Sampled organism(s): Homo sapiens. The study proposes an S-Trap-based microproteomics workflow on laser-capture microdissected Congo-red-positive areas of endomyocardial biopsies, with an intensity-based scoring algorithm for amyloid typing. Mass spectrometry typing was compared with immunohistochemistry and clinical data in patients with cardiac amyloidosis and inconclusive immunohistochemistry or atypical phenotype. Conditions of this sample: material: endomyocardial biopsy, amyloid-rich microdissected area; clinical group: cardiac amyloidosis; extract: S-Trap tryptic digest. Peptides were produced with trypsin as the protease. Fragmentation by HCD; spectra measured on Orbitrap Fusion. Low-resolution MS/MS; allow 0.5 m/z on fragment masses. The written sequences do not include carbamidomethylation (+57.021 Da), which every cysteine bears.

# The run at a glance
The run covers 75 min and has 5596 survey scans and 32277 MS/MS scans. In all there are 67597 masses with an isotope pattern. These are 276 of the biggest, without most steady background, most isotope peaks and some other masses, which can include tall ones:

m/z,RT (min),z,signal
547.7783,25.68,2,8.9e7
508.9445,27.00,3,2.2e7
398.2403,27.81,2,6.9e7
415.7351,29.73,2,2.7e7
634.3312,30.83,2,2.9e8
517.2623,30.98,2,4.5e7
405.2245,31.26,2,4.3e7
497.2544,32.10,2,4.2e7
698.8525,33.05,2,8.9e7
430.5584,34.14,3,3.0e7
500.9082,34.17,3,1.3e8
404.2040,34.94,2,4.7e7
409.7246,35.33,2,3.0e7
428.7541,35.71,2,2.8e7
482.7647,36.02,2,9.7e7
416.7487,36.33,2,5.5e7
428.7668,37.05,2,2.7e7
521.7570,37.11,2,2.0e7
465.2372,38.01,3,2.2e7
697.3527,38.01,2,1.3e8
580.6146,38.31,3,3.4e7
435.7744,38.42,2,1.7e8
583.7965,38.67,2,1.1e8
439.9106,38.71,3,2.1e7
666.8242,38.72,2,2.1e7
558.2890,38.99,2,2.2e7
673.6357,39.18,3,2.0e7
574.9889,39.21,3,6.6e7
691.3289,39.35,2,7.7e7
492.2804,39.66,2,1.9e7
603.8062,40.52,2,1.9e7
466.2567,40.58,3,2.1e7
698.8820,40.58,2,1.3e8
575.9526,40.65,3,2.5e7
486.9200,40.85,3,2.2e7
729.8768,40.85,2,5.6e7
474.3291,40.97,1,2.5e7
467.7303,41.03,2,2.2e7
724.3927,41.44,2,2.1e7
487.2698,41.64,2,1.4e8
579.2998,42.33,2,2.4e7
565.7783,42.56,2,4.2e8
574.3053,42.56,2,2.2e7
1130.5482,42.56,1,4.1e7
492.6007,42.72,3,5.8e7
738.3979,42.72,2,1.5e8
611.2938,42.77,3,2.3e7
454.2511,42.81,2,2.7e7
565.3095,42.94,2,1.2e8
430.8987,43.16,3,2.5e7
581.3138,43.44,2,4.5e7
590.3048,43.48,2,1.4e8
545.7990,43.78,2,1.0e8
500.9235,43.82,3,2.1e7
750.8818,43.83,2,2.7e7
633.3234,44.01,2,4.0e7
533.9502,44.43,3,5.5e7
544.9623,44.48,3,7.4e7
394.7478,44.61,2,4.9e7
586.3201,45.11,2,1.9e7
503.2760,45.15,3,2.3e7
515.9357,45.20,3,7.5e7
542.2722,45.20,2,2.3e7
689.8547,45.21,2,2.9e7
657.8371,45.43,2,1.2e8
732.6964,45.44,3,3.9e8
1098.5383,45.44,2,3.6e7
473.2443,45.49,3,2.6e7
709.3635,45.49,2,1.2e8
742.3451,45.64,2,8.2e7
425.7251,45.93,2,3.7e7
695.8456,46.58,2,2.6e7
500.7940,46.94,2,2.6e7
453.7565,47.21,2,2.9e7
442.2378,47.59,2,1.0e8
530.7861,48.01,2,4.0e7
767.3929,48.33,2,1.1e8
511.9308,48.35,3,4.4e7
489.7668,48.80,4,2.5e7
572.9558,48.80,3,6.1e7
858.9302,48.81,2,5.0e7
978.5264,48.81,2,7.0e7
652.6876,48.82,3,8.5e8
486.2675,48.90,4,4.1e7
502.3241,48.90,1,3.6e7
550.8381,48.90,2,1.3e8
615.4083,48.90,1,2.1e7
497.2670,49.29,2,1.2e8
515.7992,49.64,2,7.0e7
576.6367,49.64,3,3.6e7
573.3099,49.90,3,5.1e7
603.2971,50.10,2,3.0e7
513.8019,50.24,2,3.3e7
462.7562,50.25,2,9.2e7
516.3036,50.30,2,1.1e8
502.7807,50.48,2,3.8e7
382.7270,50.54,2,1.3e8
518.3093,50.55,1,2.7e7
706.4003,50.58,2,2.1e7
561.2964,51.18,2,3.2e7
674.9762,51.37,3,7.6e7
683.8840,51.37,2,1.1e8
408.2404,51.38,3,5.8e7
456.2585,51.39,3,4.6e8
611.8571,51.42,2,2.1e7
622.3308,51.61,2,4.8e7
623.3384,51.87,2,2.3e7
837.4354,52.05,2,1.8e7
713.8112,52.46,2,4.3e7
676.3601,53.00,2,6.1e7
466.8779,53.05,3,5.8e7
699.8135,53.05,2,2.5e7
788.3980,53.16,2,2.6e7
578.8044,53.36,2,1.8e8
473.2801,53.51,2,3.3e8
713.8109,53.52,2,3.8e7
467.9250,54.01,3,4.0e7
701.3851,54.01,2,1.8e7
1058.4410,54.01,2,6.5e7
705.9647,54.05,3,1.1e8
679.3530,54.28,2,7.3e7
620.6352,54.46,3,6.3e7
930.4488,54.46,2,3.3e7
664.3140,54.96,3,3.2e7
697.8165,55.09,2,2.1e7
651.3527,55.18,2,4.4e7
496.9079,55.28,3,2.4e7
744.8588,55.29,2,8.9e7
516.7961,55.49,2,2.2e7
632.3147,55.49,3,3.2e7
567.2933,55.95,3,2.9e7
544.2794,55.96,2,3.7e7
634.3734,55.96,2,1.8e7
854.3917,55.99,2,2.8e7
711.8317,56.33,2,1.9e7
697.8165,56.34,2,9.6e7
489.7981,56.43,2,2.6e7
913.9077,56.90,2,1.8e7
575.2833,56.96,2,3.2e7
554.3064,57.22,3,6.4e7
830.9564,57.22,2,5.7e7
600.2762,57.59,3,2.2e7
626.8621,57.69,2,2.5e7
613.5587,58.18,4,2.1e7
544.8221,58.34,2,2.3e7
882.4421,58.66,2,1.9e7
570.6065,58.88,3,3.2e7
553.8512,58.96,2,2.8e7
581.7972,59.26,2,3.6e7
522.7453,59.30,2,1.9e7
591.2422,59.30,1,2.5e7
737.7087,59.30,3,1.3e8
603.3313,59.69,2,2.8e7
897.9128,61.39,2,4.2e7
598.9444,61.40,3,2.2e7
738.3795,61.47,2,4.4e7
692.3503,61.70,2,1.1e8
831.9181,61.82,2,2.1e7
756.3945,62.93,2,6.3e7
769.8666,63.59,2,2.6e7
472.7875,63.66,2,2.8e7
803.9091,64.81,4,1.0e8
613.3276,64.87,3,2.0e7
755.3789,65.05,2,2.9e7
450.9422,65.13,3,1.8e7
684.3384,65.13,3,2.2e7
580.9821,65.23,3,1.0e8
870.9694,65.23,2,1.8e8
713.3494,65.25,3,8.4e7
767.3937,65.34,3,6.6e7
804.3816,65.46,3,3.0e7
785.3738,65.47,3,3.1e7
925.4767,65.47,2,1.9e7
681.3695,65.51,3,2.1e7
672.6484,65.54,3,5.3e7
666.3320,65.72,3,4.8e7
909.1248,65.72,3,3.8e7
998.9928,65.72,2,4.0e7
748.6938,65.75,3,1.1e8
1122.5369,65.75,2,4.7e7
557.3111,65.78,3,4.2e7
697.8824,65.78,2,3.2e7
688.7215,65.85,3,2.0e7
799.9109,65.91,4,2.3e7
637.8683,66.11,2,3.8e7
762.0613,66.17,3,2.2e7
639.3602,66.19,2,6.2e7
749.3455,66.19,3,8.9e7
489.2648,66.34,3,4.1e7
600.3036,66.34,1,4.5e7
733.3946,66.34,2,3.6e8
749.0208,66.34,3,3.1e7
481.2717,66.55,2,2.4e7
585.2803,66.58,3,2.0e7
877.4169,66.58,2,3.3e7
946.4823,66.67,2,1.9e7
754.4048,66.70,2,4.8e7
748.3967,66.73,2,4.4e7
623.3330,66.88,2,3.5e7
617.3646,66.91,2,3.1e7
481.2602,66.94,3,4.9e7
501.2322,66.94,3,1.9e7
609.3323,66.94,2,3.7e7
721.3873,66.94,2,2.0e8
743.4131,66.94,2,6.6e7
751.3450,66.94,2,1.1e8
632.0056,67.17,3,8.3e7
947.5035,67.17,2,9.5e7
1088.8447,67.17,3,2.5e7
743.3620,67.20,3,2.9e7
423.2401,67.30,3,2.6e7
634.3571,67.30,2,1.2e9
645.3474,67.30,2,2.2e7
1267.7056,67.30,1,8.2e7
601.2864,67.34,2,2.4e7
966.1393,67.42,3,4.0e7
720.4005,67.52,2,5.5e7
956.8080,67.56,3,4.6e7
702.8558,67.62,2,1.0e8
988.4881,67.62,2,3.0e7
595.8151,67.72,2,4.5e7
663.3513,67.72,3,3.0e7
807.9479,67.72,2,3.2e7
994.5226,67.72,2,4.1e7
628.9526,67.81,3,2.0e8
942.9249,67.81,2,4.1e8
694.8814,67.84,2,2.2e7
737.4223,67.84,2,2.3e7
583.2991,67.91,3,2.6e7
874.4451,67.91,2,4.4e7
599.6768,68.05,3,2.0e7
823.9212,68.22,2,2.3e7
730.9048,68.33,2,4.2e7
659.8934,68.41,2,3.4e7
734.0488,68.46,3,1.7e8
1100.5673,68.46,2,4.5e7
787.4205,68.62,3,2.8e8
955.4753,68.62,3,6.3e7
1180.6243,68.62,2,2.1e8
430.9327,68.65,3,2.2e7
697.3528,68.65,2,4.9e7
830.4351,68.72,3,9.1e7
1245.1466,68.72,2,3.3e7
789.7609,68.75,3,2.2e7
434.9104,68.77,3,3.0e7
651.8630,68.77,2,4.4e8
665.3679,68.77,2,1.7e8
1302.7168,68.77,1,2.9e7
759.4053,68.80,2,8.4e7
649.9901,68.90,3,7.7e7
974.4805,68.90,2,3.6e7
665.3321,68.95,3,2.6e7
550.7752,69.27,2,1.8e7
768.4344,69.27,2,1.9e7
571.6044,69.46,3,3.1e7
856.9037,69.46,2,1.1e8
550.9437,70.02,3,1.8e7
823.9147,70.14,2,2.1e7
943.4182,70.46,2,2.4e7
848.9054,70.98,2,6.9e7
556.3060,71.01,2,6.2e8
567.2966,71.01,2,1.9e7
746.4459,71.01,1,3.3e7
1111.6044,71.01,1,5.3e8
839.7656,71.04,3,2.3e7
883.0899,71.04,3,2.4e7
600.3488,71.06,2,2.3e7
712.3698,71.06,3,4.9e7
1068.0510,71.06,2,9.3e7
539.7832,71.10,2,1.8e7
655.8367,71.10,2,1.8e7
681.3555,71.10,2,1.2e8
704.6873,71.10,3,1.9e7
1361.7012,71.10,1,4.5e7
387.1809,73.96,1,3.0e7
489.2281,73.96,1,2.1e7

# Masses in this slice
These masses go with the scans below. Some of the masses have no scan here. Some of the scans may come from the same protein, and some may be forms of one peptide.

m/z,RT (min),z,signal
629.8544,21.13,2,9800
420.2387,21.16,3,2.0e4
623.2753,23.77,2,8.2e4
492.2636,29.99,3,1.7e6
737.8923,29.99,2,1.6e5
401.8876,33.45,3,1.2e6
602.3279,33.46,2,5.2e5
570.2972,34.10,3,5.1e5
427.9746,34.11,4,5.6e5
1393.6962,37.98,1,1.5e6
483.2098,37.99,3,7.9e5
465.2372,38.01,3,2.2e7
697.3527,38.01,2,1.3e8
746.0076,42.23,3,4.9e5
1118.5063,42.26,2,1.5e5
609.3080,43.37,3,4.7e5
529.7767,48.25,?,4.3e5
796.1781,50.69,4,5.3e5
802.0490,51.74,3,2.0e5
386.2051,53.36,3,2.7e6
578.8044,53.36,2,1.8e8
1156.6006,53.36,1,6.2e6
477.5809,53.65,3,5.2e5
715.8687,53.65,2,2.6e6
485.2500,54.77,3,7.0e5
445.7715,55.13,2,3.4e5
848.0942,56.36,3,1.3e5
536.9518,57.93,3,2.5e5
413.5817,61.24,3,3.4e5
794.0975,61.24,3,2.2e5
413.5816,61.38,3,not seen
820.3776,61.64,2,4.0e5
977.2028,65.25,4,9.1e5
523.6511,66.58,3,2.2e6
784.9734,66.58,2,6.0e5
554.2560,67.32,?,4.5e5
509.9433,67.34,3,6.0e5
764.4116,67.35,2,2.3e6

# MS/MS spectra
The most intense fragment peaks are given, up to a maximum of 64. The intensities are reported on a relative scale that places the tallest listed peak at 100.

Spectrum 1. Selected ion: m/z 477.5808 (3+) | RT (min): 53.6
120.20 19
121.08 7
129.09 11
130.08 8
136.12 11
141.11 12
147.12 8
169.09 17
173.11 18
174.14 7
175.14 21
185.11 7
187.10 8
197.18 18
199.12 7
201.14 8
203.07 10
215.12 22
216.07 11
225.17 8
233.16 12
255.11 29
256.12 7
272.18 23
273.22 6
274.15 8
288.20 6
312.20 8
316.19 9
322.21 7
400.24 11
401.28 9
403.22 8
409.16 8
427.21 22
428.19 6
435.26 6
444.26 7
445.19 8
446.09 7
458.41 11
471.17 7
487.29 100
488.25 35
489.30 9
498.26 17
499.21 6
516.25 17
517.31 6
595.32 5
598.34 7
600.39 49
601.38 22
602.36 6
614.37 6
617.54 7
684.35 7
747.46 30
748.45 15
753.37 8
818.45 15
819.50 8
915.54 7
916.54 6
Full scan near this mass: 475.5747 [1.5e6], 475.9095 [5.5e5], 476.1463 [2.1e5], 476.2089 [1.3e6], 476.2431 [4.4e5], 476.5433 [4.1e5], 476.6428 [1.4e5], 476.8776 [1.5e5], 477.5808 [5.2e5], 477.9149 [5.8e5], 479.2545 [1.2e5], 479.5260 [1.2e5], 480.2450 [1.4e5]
Peak assignments:
y1	175.14
y2	272.18
y3	400.24
y4	487.29
y5	600.39
y6	747.46
y7	818.45
y8	915.54
y8^2	458.41
b4	445.19
b5	516.25
b7	684.35
b2-H2O	225.17
b3-H2O	312.20
b4-H2O	427.21
b5-H2O	498.26
a2	215.12
immonium F	120.20
b4-H2O iso1	428.19
y4 iso1	488.25
b5-H2O iso1	499.21
b5 iso1	517.31
y5 iso1	601.38
y6 iso1	748.45
y7 iso1	819.50
Assignment: ELSDAPAFISQPR
Estimated confidence: 0.99

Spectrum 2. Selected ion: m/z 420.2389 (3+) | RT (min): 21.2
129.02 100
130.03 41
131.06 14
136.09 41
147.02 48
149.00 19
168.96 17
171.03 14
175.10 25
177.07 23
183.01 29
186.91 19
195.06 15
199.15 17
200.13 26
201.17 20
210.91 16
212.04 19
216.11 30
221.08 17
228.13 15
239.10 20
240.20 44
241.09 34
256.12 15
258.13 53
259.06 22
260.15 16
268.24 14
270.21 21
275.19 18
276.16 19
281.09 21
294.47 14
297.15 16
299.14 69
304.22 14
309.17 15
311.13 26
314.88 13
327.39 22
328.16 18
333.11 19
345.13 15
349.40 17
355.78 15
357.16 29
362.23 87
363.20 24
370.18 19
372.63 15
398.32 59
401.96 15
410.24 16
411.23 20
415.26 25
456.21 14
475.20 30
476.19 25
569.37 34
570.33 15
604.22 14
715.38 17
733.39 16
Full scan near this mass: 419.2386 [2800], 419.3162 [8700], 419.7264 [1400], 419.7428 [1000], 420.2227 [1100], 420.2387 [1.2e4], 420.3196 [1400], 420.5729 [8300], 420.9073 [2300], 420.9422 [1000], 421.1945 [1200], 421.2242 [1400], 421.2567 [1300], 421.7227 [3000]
Peak assignments:
y1	147.02
y2	275.19
y3	362.23
y4	475.20
y5	604.22
y6	733.39
b2	200.13
b3	299.14
b4	398.32
y1-H2O	129.02
y3 iso1	363.20
Assignment: KAVVQEEISQK
Estimated confidence: 0.99

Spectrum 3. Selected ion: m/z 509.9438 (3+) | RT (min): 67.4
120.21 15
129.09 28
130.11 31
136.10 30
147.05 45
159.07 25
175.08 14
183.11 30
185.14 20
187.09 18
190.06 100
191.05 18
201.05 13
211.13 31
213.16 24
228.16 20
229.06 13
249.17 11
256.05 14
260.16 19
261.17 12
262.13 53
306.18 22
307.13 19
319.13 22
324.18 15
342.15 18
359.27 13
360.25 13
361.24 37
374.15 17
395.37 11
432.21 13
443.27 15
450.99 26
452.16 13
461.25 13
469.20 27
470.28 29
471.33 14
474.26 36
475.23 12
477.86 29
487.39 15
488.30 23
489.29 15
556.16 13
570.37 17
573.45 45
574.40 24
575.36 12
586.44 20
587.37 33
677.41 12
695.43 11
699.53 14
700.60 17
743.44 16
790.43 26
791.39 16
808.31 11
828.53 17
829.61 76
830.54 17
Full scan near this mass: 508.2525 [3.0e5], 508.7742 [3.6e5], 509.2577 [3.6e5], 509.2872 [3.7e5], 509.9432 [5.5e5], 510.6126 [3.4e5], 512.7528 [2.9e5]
Peak assignments:
y1	147.05
y2	262.13
y3	361.24
y4	474.26
y5	573.45
y8^2	477.86
b2	211.13
b3	324.18
b7	808.31
y1-H2O	129.09
y1-NH3	130.11
b3-H2O	306.18
a2	183.11
b7-H2O or y7-NH3	790.43
immonium F	120.21
immonium Y	136.10
y4 iso1	475.23
Assignment: IPLYSFSM(+15.99)VLVDK
Estimated confidence: 0.99

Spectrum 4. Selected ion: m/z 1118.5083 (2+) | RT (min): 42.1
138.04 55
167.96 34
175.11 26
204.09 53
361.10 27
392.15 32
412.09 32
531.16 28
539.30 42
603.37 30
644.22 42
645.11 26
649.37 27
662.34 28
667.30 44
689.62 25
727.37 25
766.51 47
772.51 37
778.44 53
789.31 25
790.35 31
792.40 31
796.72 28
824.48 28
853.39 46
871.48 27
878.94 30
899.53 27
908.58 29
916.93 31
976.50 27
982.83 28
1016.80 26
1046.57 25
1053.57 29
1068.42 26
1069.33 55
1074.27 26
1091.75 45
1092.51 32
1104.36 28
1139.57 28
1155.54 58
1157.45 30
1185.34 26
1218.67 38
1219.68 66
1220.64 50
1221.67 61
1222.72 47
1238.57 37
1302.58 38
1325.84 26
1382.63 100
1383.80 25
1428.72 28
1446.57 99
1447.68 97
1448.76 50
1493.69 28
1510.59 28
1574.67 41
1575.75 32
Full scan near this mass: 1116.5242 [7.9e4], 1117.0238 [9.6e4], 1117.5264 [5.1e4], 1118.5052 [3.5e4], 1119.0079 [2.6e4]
Peak assignments:
y4	392.15
y5	539.30
y6	667.30
y7	766.51
y8	853.39
y10	1068.42
y11	1155.54
y12	1302.58
y14	1446.57
y15	1574.67
b4	361.10
b7	662.34
b8	790.35
y6-H2O	649.37
y14-H2O	1428.72
b6-H2O	531.16
b7-H2O	644.22
y14 iso1	1447.68
y15 iso1	1575.75
Assignment: TSGDTSLQGSFSSQSVQM(+15.99)SASK
Estimated confidence: 0.99

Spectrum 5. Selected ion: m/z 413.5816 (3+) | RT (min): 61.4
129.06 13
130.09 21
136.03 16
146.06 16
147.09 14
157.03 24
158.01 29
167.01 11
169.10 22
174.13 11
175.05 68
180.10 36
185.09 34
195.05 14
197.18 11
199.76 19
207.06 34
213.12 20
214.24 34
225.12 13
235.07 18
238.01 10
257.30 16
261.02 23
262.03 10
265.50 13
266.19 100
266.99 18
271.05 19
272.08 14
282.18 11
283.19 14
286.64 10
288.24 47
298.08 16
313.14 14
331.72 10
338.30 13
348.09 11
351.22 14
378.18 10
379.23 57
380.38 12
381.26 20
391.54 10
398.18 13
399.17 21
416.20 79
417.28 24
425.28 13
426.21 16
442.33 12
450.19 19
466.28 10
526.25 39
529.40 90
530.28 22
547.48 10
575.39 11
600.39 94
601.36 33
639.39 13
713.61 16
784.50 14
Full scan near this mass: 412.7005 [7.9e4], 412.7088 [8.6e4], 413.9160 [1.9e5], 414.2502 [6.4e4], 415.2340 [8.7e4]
Peak assignments:
y1	175.05
y2	288.24
y3	416.20
y4	529.40
y5	600.39
y7	784.50
b2	261.02
b5	526.25
b6	639.39
y3-NH3	399.17
y3 iso1	417.28
y4 iso1	530.28
y5 iso1	601.36
Assignment: IM(+15.99)PPALALQLR
Estimated confidence: 0.99

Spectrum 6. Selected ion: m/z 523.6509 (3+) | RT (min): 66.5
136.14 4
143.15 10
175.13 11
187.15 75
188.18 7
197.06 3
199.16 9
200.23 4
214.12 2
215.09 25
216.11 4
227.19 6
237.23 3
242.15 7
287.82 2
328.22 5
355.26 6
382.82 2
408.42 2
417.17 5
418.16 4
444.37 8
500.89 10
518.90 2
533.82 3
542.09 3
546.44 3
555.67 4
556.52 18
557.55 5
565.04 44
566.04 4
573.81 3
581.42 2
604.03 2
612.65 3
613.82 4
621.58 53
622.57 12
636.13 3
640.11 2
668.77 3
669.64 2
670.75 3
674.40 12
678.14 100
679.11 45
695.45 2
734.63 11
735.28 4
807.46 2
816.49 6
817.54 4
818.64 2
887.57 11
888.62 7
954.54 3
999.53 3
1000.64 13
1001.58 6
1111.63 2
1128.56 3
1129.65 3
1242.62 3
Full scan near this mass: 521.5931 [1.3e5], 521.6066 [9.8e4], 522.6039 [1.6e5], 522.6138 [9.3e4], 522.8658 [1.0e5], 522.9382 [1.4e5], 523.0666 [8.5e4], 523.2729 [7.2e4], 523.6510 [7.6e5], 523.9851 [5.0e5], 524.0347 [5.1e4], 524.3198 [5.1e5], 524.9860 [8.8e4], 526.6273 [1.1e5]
Peak assignments:
y1	175.13
y4	546.44
y5	674.40
y6	816.49
y7	887.57
y7^2	444.37
y8	1000.64
y8^2	500.89
y9^2	565.04
y10^2	621.58
y11^2	678.14
y12^2	734.63
b2	215.09
b3	328.22
y9-NH3	1111.63
a2	187.15
y6 iso1	817.54
y7 iso1	888.62
y8 iso1	1001.58
Assignment: TLLLQIAK(+14.02)QELER
Estimated confidence: 0.90

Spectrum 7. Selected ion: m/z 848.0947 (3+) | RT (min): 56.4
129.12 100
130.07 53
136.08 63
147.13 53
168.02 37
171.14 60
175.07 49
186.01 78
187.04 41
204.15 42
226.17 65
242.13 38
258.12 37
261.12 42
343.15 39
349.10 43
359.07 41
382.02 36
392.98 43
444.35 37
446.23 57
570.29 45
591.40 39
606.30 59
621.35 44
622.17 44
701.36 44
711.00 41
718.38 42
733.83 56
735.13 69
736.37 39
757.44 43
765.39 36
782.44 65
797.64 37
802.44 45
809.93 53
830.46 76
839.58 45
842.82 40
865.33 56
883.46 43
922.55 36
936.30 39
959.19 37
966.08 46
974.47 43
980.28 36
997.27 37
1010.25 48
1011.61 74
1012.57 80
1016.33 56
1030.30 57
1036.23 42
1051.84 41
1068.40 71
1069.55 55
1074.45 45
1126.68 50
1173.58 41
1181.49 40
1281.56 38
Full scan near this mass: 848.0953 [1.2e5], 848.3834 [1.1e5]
Peak assignments:
y1	147.13
y2	204.15
y3	261.12
y8	883.46
y9	1011.61
y10	1068.40
y11	1181.49
y11^2	591.40
y15^2	809.93
y18^2	974.47
b3	349.10
b18^2	1016.33
y1-H2O	129.12
b2 or y2-H2O	186.01
immonium Y	136.08
y10 iso1	1069.55
Assignment: QGYFVEAQPKIVLGQEQDSYGGK as its M+1 isotope
Estimated confidence: 0.95

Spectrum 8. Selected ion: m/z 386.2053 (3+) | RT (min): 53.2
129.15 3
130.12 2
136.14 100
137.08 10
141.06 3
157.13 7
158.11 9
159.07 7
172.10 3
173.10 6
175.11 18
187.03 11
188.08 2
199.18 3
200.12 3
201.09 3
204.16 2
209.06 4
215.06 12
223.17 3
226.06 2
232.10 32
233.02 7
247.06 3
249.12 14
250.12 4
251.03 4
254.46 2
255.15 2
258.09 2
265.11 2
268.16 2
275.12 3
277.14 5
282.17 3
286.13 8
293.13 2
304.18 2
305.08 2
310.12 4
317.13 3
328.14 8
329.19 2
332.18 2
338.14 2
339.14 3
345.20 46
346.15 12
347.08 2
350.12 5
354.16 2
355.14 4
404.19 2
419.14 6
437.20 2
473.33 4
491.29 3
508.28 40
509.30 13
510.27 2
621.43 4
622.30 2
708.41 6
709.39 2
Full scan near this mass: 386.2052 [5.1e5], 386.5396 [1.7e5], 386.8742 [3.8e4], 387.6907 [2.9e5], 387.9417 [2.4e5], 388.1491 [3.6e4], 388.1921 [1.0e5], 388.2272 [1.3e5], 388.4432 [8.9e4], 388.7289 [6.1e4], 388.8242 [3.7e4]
Peak assignments:
y1	175.11
y2	232.10
y3	345.20
y4	508.28
y5	621.43
y6	708.41
b3	286.13
y1-NH3	158.11
y2-NH3	215.06
y3-NH3	328.14
y4-NH3	491.29
a2	129.15
a3	258.09
immonium Y	136.14
y4 iso1	509.30
y5 iso1	622.30
y6 iso1	709.39
Assignment: VGEYSLYIGR
Estimated confidence: 0.99

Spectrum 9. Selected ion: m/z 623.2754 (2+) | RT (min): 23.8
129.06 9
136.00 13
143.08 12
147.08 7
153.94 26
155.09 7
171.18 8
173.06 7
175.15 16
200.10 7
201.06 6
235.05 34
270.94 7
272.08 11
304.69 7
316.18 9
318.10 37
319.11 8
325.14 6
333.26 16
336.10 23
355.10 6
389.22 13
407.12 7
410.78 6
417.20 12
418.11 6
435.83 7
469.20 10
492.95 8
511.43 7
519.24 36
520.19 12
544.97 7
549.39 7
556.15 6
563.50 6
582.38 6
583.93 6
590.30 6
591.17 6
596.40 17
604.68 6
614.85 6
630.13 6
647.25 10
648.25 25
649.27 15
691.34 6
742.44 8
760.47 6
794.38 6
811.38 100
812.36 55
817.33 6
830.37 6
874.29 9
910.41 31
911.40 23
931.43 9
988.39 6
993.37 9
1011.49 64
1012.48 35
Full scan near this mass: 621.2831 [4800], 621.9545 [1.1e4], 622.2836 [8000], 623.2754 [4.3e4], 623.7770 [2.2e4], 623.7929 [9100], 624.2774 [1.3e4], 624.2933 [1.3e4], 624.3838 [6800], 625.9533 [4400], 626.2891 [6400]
Peak assignments:
y1	175.15
y3	333.26
y5	519.24
y6	648.25
y7	811.38
y8	910.41
y9	1011.49
b2	235.05
b3	336.10
y3-NH3	316.18
y7-NH3	794.38
y9-H2O	993.37
b3-H2O	318.10
b4-H2O	417.20
a4	407.12
immonium Y	136.00
y5 iso1	520.19
y7 iso1	812.36
y8 iso1	911.40
y9 iso1	1012.48
Assignment: SM(+15.99)TVYEGESAR
Estimated confidence: 0.99

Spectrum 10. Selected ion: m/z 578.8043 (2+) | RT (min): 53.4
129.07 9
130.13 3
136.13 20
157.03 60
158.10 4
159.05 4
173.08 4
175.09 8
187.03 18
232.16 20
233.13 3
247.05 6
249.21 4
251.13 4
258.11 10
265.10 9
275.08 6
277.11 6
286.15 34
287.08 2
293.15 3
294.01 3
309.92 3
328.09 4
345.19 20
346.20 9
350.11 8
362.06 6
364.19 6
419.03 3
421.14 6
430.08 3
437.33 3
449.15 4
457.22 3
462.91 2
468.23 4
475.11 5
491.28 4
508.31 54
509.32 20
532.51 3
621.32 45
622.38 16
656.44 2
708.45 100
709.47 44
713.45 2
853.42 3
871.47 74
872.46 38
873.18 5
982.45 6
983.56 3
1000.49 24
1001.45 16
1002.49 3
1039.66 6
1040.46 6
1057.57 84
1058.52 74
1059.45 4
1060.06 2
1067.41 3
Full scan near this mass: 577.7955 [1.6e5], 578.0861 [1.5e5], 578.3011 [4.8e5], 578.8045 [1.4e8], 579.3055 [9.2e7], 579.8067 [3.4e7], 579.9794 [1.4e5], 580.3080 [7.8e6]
Same neutral mass as scan 8, at another charge and at about the same time. Shared peaks include scan 8's b3, y1, y2, y3, y4, y5 and y6.
Peak assignments:
y1	175.09
y2	232.16
y3	345.19
y4	508.31
y5	621.32
y6	708.45
y7	871.47
y8	1000.49
y9	1057.57
b2	157.03
b3	286.15
b4	449.15
b9	982.45
y4-NH3	491.28
y7-H2O	853.42
a2	129.07
a3	258.11
a4	421.14
immonium Y	136.13
y4 iso1	509.32
y5 iso1	622.38
y6 iso1	709.47
y7 iso1	872.46
y8 iso1	1001.45
Assignment: VGEYSLYIGR
Estimated confidence: 0.99

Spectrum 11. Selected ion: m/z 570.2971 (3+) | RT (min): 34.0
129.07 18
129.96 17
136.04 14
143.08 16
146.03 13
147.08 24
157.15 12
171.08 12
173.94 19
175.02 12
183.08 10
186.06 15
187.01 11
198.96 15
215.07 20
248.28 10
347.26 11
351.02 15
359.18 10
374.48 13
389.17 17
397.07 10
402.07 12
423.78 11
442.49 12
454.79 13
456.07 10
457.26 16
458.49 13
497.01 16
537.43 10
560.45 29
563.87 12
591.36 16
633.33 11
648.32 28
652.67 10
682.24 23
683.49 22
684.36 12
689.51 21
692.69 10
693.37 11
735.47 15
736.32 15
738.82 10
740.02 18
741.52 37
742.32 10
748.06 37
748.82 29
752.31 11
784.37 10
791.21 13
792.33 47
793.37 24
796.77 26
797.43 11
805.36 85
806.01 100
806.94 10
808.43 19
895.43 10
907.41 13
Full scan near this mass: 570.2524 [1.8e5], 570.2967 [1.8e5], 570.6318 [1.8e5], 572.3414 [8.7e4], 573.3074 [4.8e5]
Peak assignments:
y1	147.08
y2	248.28
y3	347.26
y5	560.45
y6	689.51
y11^2	683.49
y12^2	748.06
y13^2	805.36
b2	215.07
b6	792.33
b7	907.41
y1-H2O	129.07
immonium Y	136.04
b6 iso1	793.37
Assignment: VDEERYDIEAK(+14.02)VTK
Estimated confidence: 0.85
Alternatives: something else 0.15

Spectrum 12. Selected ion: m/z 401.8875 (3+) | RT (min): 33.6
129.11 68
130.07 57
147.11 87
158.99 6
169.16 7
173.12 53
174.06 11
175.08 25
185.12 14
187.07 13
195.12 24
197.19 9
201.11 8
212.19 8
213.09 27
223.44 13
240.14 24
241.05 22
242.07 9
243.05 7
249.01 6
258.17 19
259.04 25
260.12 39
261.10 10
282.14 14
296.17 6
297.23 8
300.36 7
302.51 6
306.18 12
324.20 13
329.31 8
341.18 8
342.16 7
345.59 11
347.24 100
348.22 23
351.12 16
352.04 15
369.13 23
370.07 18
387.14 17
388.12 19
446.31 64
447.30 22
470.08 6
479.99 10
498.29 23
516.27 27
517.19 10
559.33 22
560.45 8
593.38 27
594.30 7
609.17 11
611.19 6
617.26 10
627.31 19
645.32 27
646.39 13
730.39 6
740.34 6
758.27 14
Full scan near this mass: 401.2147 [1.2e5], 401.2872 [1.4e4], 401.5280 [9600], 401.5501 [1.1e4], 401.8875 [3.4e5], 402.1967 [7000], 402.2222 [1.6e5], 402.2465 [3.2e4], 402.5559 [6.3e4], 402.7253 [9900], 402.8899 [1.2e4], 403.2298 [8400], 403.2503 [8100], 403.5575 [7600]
Peak assignments:
y1	147.11
y2	260.12
y3	347.24
y4	446.31
y5	559.33
b2	258.17
b3	387.14
b4	516.27
b5	645.32
b6	758.27
y1-H2O	129.11
b2-H2O	240.14
b5-H2O	627.31
b6-H2O	740.34
y4 iso1	447.30
b4 iso1	517.19
y5 iso1	560.45
b5 iso1	646.39
Assignment: KEEEELVSLK
Estimated confidence: 0.99

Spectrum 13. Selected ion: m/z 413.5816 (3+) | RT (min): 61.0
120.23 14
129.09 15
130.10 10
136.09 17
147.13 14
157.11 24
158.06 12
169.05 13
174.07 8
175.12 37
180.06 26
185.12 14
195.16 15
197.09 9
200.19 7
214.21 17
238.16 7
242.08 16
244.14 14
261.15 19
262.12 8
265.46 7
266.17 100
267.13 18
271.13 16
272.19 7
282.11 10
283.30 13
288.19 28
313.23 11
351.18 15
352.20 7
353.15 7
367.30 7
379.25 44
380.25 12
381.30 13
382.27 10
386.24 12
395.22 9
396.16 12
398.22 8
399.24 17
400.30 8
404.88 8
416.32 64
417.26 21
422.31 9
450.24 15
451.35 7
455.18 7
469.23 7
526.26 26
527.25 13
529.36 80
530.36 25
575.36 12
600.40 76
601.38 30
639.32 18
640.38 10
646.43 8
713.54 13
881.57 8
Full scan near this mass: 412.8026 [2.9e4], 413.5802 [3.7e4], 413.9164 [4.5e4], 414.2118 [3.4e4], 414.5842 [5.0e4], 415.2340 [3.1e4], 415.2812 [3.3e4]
Same precursor as scan 5 and at about the same time. Recurring here: that scan's b2, b5, b6, y1, y2, y3, y4 and y5.
Peak assignments:
y1	175.12
y2	288.19
y3	416.32
y4	529.36
y4^2	265.46
y5	600.40
y6	713.54
y8	881.57
b2	261.15
b4	455.18
b5	526.26
b6	639.32
y1-H2O	157.11
y2-NH3	271.13
y3-H2O	398.22
y3-NH3	399.24
y3 iso1	417.26
y4 iso1	530.36
y5 iso1	601.38
b6 iso1	640.38
Assignment: IM(+15.99)PPALALQLR
Estimated confidence: 0.99

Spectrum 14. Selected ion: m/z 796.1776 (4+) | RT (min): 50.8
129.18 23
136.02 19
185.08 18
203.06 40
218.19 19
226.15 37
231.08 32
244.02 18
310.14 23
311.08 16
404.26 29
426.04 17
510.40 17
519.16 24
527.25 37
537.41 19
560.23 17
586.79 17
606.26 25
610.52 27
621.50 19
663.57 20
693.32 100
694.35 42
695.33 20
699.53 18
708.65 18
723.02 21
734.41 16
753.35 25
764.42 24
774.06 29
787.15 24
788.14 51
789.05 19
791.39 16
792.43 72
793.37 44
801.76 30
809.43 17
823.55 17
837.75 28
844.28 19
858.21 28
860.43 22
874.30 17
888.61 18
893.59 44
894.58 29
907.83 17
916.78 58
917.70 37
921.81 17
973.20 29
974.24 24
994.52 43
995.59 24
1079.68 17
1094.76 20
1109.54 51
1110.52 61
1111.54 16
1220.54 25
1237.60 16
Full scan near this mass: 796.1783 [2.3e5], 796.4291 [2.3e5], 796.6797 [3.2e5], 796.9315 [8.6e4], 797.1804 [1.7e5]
Peak assignments:
y2	218.19
y4	404.26
y5	519.16
y6	606.26
y7	693.32
y8	792.43
y9	893.59
y10	994.52
y11	1109.54
y12	1237.60
y22^2	1110.52
b2	231.08
b5	527.25
b7	753.35
b15^2	788.14
b16^2	837.75
b18^2	916.78
b19^2	973.20
b21^2	1094.76
y12-NH3	1220.54
b3-H2O	310.14
a2	203.06
y7 iso1	694.35
y8 iso1	793.37
y9 iso1	894.58
y10 iso1	995.59
Assignment: TEPKAPEPISSKPVIVTGLQDTTVSSDSVAK
Estimated confidence: 0.99

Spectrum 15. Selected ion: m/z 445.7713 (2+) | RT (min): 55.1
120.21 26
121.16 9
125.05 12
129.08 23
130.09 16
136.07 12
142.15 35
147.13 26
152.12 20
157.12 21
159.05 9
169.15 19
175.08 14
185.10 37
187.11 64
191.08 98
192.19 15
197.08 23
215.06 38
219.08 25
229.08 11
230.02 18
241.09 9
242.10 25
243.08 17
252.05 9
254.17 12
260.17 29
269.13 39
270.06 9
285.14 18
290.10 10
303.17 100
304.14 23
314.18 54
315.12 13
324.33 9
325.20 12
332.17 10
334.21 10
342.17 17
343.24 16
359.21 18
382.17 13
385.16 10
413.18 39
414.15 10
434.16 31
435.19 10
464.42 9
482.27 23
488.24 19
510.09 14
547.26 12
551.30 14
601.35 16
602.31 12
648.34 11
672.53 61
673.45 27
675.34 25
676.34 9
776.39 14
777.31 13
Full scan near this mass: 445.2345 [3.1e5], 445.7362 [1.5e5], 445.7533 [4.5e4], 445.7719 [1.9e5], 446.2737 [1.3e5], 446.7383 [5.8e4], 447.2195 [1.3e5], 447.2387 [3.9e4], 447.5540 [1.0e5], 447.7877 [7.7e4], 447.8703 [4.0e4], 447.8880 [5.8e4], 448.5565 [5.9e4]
Peak assignments:
y1	147.13
y2	260.17
y3	359.21
y4	488.24
y5	601.35
y6	672.53
b2	219.08
b3	290.10
y1-H2O	129.08
b4-H2O	385.16
a2	191.08
y6 iso1	673.45
Assignment: AFALEVIK
Estimated confidence: 0.95

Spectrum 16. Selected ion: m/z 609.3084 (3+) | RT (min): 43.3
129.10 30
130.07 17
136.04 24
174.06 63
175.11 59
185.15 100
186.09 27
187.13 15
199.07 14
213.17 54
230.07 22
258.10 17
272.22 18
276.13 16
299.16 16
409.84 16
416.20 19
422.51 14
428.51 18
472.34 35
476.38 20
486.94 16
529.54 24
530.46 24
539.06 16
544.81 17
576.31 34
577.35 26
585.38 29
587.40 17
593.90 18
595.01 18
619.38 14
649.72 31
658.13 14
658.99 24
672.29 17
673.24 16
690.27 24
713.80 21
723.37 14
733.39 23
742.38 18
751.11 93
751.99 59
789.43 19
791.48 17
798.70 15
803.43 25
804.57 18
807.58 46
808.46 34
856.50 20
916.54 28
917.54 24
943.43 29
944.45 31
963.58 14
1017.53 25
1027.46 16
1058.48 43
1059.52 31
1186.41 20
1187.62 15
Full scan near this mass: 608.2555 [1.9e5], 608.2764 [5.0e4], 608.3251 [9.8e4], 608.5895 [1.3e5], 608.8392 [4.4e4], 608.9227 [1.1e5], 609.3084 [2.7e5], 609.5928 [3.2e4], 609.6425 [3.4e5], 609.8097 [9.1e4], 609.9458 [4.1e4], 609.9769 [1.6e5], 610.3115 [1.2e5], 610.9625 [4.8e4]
Peak assignments: no assignments
Assignment: no peptide assigned

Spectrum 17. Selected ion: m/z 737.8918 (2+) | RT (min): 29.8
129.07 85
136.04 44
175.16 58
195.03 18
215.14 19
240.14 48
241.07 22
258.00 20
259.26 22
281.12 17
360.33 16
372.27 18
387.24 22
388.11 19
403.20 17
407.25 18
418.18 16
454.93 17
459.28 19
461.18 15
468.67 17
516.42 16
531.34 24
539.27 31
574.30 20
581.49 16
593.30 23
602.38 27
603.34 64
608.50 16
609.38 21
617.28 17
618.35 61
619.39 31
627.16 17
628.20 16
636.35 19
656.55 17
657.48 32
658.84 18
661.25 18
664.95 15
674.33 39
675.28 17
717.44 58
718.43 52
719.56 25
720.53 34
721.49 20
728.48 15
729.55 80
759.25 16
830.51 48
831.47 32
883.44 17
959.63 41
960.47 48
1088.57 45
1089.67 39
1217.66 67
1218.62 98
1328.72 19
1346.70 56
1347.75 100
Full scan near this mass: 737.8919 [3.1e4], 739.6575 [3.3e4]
Relative to scan 12, the neutral mass is about 271.13 Da heavier. The peaks in common include scan 12's b3. Shifted by that mass: that scan's y1 to 418.18 (y3 here), y2 to 531.34 (y4 here), y3 to 618.35 (y5 here), y4 to 717.44 (y6 here), y5 to 830.51 (y7 here).
Peak assignments:
y1	175.16
y3	418.18
y4	531.34
y5	618.35
y6	717.44
y7	830.51
y8	959.63
y9	1088.57
y10	1217.66
y10^2	609.38
y11	1346.70
y11^2	674.33
b3	387.24
b10^2	593.30
y11-H2O	1328.72
b2-H2O	240.14
a5	617.28
y5 iso1	619.39
y7 iso1	831.47
y9 iso1	1089.67
Assignment: KEEEELVSLKDR
Estimated confidence: 0.99

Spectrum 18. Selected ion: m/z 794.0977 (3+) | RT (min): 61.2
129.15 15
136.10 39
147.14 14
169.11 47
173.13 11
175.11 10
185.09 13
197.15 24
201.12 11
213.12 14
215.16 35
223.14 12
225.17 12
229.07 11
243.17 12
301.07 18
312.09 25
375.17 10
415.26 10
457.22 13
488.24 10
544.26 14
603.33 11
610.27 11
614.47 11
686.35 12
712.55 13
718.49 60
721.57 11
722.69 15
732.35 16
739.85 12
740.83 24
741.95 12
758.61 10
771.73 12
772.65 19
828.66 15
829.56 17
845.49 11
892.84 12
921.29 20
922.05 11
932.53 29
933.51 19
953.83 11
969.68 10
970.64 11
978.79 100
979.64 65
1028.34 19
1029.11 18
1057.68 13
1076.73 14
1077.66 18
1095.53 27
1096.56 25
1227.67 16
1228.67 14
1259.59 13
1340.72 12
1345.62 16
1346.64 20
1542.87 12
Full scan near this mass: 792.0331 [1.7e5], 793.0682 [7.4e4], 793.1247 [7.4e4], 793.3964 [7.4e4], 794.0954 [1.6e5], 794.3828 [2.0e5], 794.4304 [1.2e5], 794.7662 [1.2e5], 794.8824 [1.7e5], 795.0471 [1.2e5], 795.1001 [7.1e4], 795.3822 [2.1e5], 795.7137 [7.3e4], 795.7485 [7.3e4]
Peak assignments:
y1	147.14
y4	457.22
y5	544.26
y7	829.56
y7^2	415.26
y9	1057.68
y11	1227.67
y12	1340.72
y13^2	721.57
y14	1542.87
y14^2	771.73
y15^2	828.66
y16^2	892.84
y17^2	921.29
y18^2	978.79
y19^2	1028.34
y20^2	1076.73
b2	229.07
y1-H2O	129.15
y18-H2O^2	969.68
b16-H2O^2	845.49
a2	201.12
y11^2 or y17^3	614.47
y20^3 or b14^2	718.49
y11 iso1	1228.67
Assignment: IDPVN(+0.98)GQITTIAVLDRESPNVK
Estimated confidence: 0.80
Alternatives: IDPVNGQ(+0.98)ITTIAVLDRESPNVK 0.10
The site of the modification is ambiguous.

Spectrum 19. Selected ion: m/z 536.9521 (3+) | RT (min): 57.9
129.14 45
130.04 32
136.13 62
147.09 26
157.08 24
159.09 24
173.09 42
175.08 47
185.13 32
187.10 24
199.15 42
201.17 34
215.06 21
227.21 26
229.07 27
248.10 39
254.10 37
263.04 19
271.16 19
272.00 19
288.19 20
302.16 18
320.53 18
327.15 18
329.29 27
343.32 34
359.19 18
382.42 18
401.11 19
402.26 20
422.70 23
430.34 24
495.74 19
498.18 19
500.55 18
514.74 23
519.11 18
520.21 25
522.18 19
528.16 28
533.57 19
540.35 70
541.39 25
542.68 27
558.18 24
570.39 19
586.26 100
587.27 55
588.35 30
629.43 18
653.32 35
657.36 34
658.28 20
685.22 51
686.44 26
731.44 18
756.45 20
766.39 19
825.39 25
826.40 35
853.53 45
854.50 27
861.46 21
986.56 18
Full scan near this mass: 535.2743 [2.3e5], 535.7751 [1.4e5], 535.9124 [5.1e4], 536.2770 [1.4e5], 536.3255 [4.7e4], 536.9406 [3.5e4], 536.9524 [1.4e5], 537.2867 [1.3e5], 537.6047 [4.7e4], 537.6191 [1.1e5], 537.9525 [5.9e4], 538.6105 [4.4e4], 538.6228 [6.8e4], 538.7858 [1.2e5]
Peak assignments:
y1	175.08
y2	288.19
y3	359.19
y8^2	422.70
b2	271.16
b2^2	136.13
b3	402.26
b5	653.32
b5^2	327.15
b6	766.39
y1-H2O	157.08
y5-NH3	570.39
b4-NH3	522.18
Assignment: NRMHNLNAALDALR
Estimated confidence: 0.99

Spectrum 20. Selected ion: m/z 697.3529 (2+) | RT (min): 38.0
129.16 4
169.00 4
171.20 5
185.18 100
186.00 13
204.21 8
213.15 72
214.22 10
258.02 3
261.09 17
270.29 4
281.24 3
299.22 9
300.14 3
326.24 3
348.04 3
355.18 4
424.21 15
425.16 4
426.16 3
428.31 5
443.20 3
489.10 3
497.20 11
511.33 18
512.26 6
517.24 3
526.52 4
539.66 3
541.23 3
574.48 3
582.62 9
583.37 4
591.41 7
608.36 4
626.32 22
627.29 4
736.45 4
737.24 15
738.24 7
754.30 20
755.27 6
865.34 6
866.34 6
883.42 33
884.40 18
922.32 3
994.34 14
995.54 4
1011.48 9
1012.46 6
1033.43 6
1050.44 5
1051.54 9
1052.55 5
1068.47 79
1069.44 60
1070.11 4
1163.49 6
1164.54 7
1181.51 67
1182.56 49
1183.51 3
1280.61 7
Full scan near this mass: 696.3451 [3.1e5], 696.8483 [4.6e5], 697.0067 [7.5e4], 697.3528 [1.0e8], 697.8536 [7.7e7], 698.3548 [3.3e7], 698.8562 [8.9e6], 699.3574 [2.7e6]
Peak assignments:
y2	204.21
y3	261.09
y4	424.21
y6	626.32
y7	754.30
y8	883.42
y9	1011.48
y10	1068.47
y11	1181.51
y11^2	591.41
y12	1280.61
b2	213.15
b3	326.24
y1-H2O	129.16
y6-H2O	608.36
y7-H2O	736.45
y7-NH3	737.24
y8-H2O	865.34
y9-NH3	994.34
y9-H2O^2	497.20
y10-H2O	1050.44
y11-H2O	1163.49
y11-NH3	1164.54
a2	185.18
a4	355.18
b5 or y5	511.33
y4 iso1	425.16
y6 iso1	627.29
y7-NH3 iso1	738.24
y7 iso1	755.27
y8 iso1	884.40
y9-NH3 iso1	995.54
y9 iso1	1012.46
y10 iso1	1069.44
y11 iso1	1182.56
Assignment: IVLGQEQDSYGGK
Estimated confidence: 0.99

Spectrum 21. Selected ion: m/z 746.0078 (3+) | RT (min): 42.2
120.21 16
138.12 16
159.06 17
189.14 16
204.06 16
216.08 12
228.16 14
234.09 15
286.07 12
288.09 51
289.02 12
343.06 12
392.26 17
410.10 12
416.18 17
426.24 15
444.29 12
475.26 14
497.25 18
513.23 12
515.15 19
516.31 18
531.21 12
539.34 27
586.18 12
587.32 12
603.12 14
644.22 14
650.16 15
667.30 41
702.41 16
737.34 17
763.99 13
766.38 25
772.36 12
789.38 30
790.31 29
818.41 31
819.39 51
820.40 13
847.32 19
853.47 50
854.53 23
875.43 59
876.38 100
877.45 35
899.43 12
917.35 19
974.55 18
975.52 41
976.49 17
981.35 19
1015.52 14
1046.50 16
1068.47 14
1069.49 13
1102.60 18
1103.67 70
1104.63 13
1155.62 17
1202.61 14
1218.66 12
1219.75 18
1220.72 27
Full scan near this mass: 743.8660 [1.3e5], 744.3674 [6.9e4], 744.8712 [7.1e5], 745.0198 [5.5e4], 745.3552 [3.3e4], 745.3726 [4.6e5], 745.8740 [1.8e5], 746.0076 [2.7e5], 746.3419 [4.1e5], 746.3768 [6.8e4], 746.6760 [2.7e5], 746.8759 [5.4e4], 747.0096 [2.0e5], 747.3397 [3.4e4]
Same neutral mass as scan 4, in a different charge state and at about the same time. The peaks in common include that scan's y4, y5, y6, y7, y8, y10 and y11.
Peak assignments:
y2	234.09
y4	392.26
y5	539.34
y6	667.30
y7	766.38
y8	853.47
y9	981.35
y10	1068.47
y11	1155.62
b2	189.14
b9	847.32
y2-H2O	216.08
y3-NH3	288.09
b3-H2O	228.16
b4-H2O	343.06
b6-H2O	531.21
b7-H2O	644.22
b8-H2O	772.36
b10-NH3	917.35
a9	819.39
immonium F	120.21
y8 iso1	854.53
Assignment: TSGDTSLQGSFSSQSVQM(+15.99)SASK
Estimated confidence: 0.99

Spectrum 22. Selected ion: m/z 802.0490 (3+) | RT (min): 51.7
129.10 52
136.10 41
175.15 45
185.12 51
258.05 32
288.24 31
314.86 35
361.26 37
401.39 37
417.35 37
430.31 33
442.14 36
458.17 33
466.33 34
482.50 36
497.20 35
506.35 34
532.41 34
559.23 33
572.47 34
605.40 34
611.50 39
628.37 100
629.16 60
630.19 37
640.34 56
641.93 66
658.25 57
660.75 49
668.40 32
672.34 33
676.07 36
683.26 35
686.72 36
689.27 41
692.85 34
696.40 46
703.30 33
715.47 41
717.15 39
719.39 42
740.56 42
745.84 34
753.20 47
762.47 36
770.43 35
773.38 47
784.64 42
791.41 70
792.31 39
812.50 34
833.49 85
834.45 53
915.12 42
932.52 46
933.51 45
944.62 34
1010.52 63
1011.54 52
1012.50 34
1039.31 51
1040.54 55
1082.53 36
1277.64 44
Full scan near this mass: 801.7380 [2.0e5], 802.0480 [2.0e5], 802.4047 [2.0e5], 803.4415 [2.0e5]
Peak assignments: no assignments
Assignment: none found

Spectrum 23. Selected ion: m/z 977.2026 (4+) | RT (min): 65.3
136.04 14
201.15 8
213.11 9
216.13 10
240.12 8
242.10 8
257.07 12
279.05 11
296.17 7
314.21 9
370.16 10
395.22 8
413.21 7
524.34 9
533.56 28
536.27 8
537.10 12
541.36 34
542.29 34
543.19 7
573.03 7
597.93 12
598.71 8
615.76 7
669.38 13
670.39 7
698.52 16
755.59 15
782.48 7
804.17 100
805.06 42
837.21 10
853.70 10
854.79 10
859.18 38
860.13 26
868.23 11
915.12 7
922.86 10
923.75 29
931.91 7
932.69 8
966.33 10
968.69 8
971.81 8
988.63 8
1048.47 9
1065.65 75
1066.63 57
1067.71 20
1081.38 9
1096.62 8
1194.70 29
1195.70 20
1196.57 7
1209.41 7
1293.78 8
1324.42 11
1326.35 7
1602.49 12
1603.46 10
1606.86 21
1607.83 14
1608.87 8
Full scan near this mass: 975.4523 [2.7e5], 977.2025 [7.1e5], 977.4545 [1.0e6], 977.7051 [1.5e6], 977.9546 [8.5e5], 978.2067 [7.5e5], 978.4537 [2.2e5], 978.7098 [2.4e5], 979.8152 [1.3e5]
Peak assignments:
y5	541.36
y6	669.38
y7	782.48
y8	853.70
y9	968.69
y10	1065.65
y10^2	533.56
y11	1194.70
y11^2	597.93
y12	1293.78
y14^2	755.59
y15	1606.86
y15^2	804.17
y16^2	868.23
y17^2	931.91
y18^2	988.63
b2	279.05
b4	537.10
b8	837.21
b9	966.33
b10	1081.38
b11	1209.41
b12	1324.42
b14	1602.49
y5-NH3 or y10-H2O^2	524.34
immonium Y	136.04
y6 iso1	670.39
y10 iso1	1066.63
y11 iso1	1195.70
b14 iso1	1603.46
y15 iso1	1607.83
Assignment: YDEEGGGEEDQDYDLSQLQQPDTVEPDAIKPVGIR
Estimated confidence: 0.99

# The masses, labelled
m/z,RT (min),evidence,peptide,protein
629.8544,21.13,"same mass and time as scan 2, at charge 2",KAVVQEEISQK,TTN
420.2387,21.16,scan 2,KAVVQEEISQK,TTN
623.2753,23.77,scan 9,SM(+15.99)TVYEGESAR,TTN
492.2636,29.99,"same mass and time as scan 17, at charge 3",KEEEELVSLKDR,TNNT2
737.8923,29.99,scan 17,KEEEELVSLKDR,TNNT2
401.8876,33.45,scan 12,KEEEELVSLK,TNNT2
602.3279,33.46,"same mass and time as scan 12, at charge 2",KEEEELVSLK,TNNT2
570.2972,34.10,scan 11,VDEERYDIEAK(+14.02)VTK,TNNI3
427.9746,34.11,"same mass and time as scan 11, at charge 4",VDEERYDIEAK(+14.02)VTK,TNNI3
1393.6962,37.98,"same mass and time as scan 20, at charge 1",IVLGQEQDSYGGK,APCS
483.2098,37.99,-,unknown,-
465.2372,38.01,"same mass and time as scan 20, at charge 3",IVLGQEQDSYGGK,APCS
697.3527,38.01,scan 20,IVLGQEQDSYGGK,APCS
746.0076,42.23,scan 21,TSGDTSLQGSFSSQSVQM(+15.99)SASK,TTN
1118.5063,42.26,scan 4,TSGDTSLQGSFSSQSVQM(+15.99)SASK,TTN
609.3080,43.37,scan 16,unknown,-
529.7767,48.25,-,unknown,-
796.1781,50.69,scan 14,TEPKAPEPISSKPVIVTGLQDTTVSSDSVAK,TTN
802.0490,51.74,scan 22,unknown,-
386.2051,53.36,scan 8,VGEYSLYIGR,APCS
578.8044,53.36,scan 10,VGEYSLYIGR,APCS
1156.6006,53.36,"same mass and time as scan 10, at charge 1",VGEYSLYIGR,APCS
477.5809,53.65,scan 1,ELSDAPAFISQPR,TTN
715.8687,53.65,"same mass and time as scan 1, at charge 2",ELSDAPAFISQPR,TTN
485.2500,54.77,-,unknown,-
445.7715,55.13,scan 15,AFALEVIK,PPA2
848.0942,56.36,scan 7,QGYFVEAQPKIVLGQEQDSYGGK as its M+1 isotope,APCS
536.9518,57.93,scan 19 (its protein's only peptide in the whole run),NRMHNLNAALDALR,NEUROG1 (or a close relative) (rests on one peptide)
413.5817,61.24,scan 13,IM(+15.99)PPALALQLR,SRPX
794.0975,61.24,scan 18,IDPVN(+0.98)GQITTIAVLDRESPNVK (site uncertain),CDH2
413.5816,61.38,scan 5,IM(+15.99)PPALALQLR,SRPX
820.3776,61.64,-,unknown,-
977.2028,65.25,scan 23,YDEEGGGEEDQDYDLSQLQQPDTVEPDAIKPVGIR,CDH2
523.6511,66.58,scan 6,TLLLQIAK(+14.02)QELER,TNNI3
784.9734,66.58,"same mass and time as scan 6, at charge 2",TLLLQIAK(+14.02)QELER,TNNI3
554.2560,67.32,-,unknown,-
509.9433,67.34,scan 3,IPLYSFSM(+15.99)VLVDK,SRPX
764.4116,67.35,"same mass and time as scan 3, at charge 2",IPLYSFSM(+15.99)VLVDK,SRPX

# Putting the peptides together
- Scans 1, 2, 4, 9, 14 and 21: 5 peptides of Titin (TTN, Q8WZ42). These scans cover residues 33496-33506, 33767-33797, 33892-33902, 34056-34068 and 34165-34186 of its 34350 residues.
- Scans 3, 5 and 13: 2 peptides of Sushi repeat-containing protein SRPX (SRPX, P78539). These scans cover residues 394-404 and 409-421 of its 464 residues.
- Scans 6 and 11: 2 peptides of Troponin I, cardiac muscle (TNNI3, P19429). These scans cover residues 51-63 and 107-120 of its 210 residues.
- Scans 7, 8, 10 and 20: 3 peptides of Serum amyloid P-component (APCS, P02743). These scans cover residues 87-96 and 140-162 of its 223 residues.
- Scans 12 and 17: 2 peptides of Troponin T, cardiac muscle (TNNT2, P45379). These scans cover residues 125-136 of its 298 residues.
- Scans 18 and 23: 2 peptides of Cadherin-2 (CDH2, P19022). These scans cover residues 546-567 and 773-807 of its 906 residues.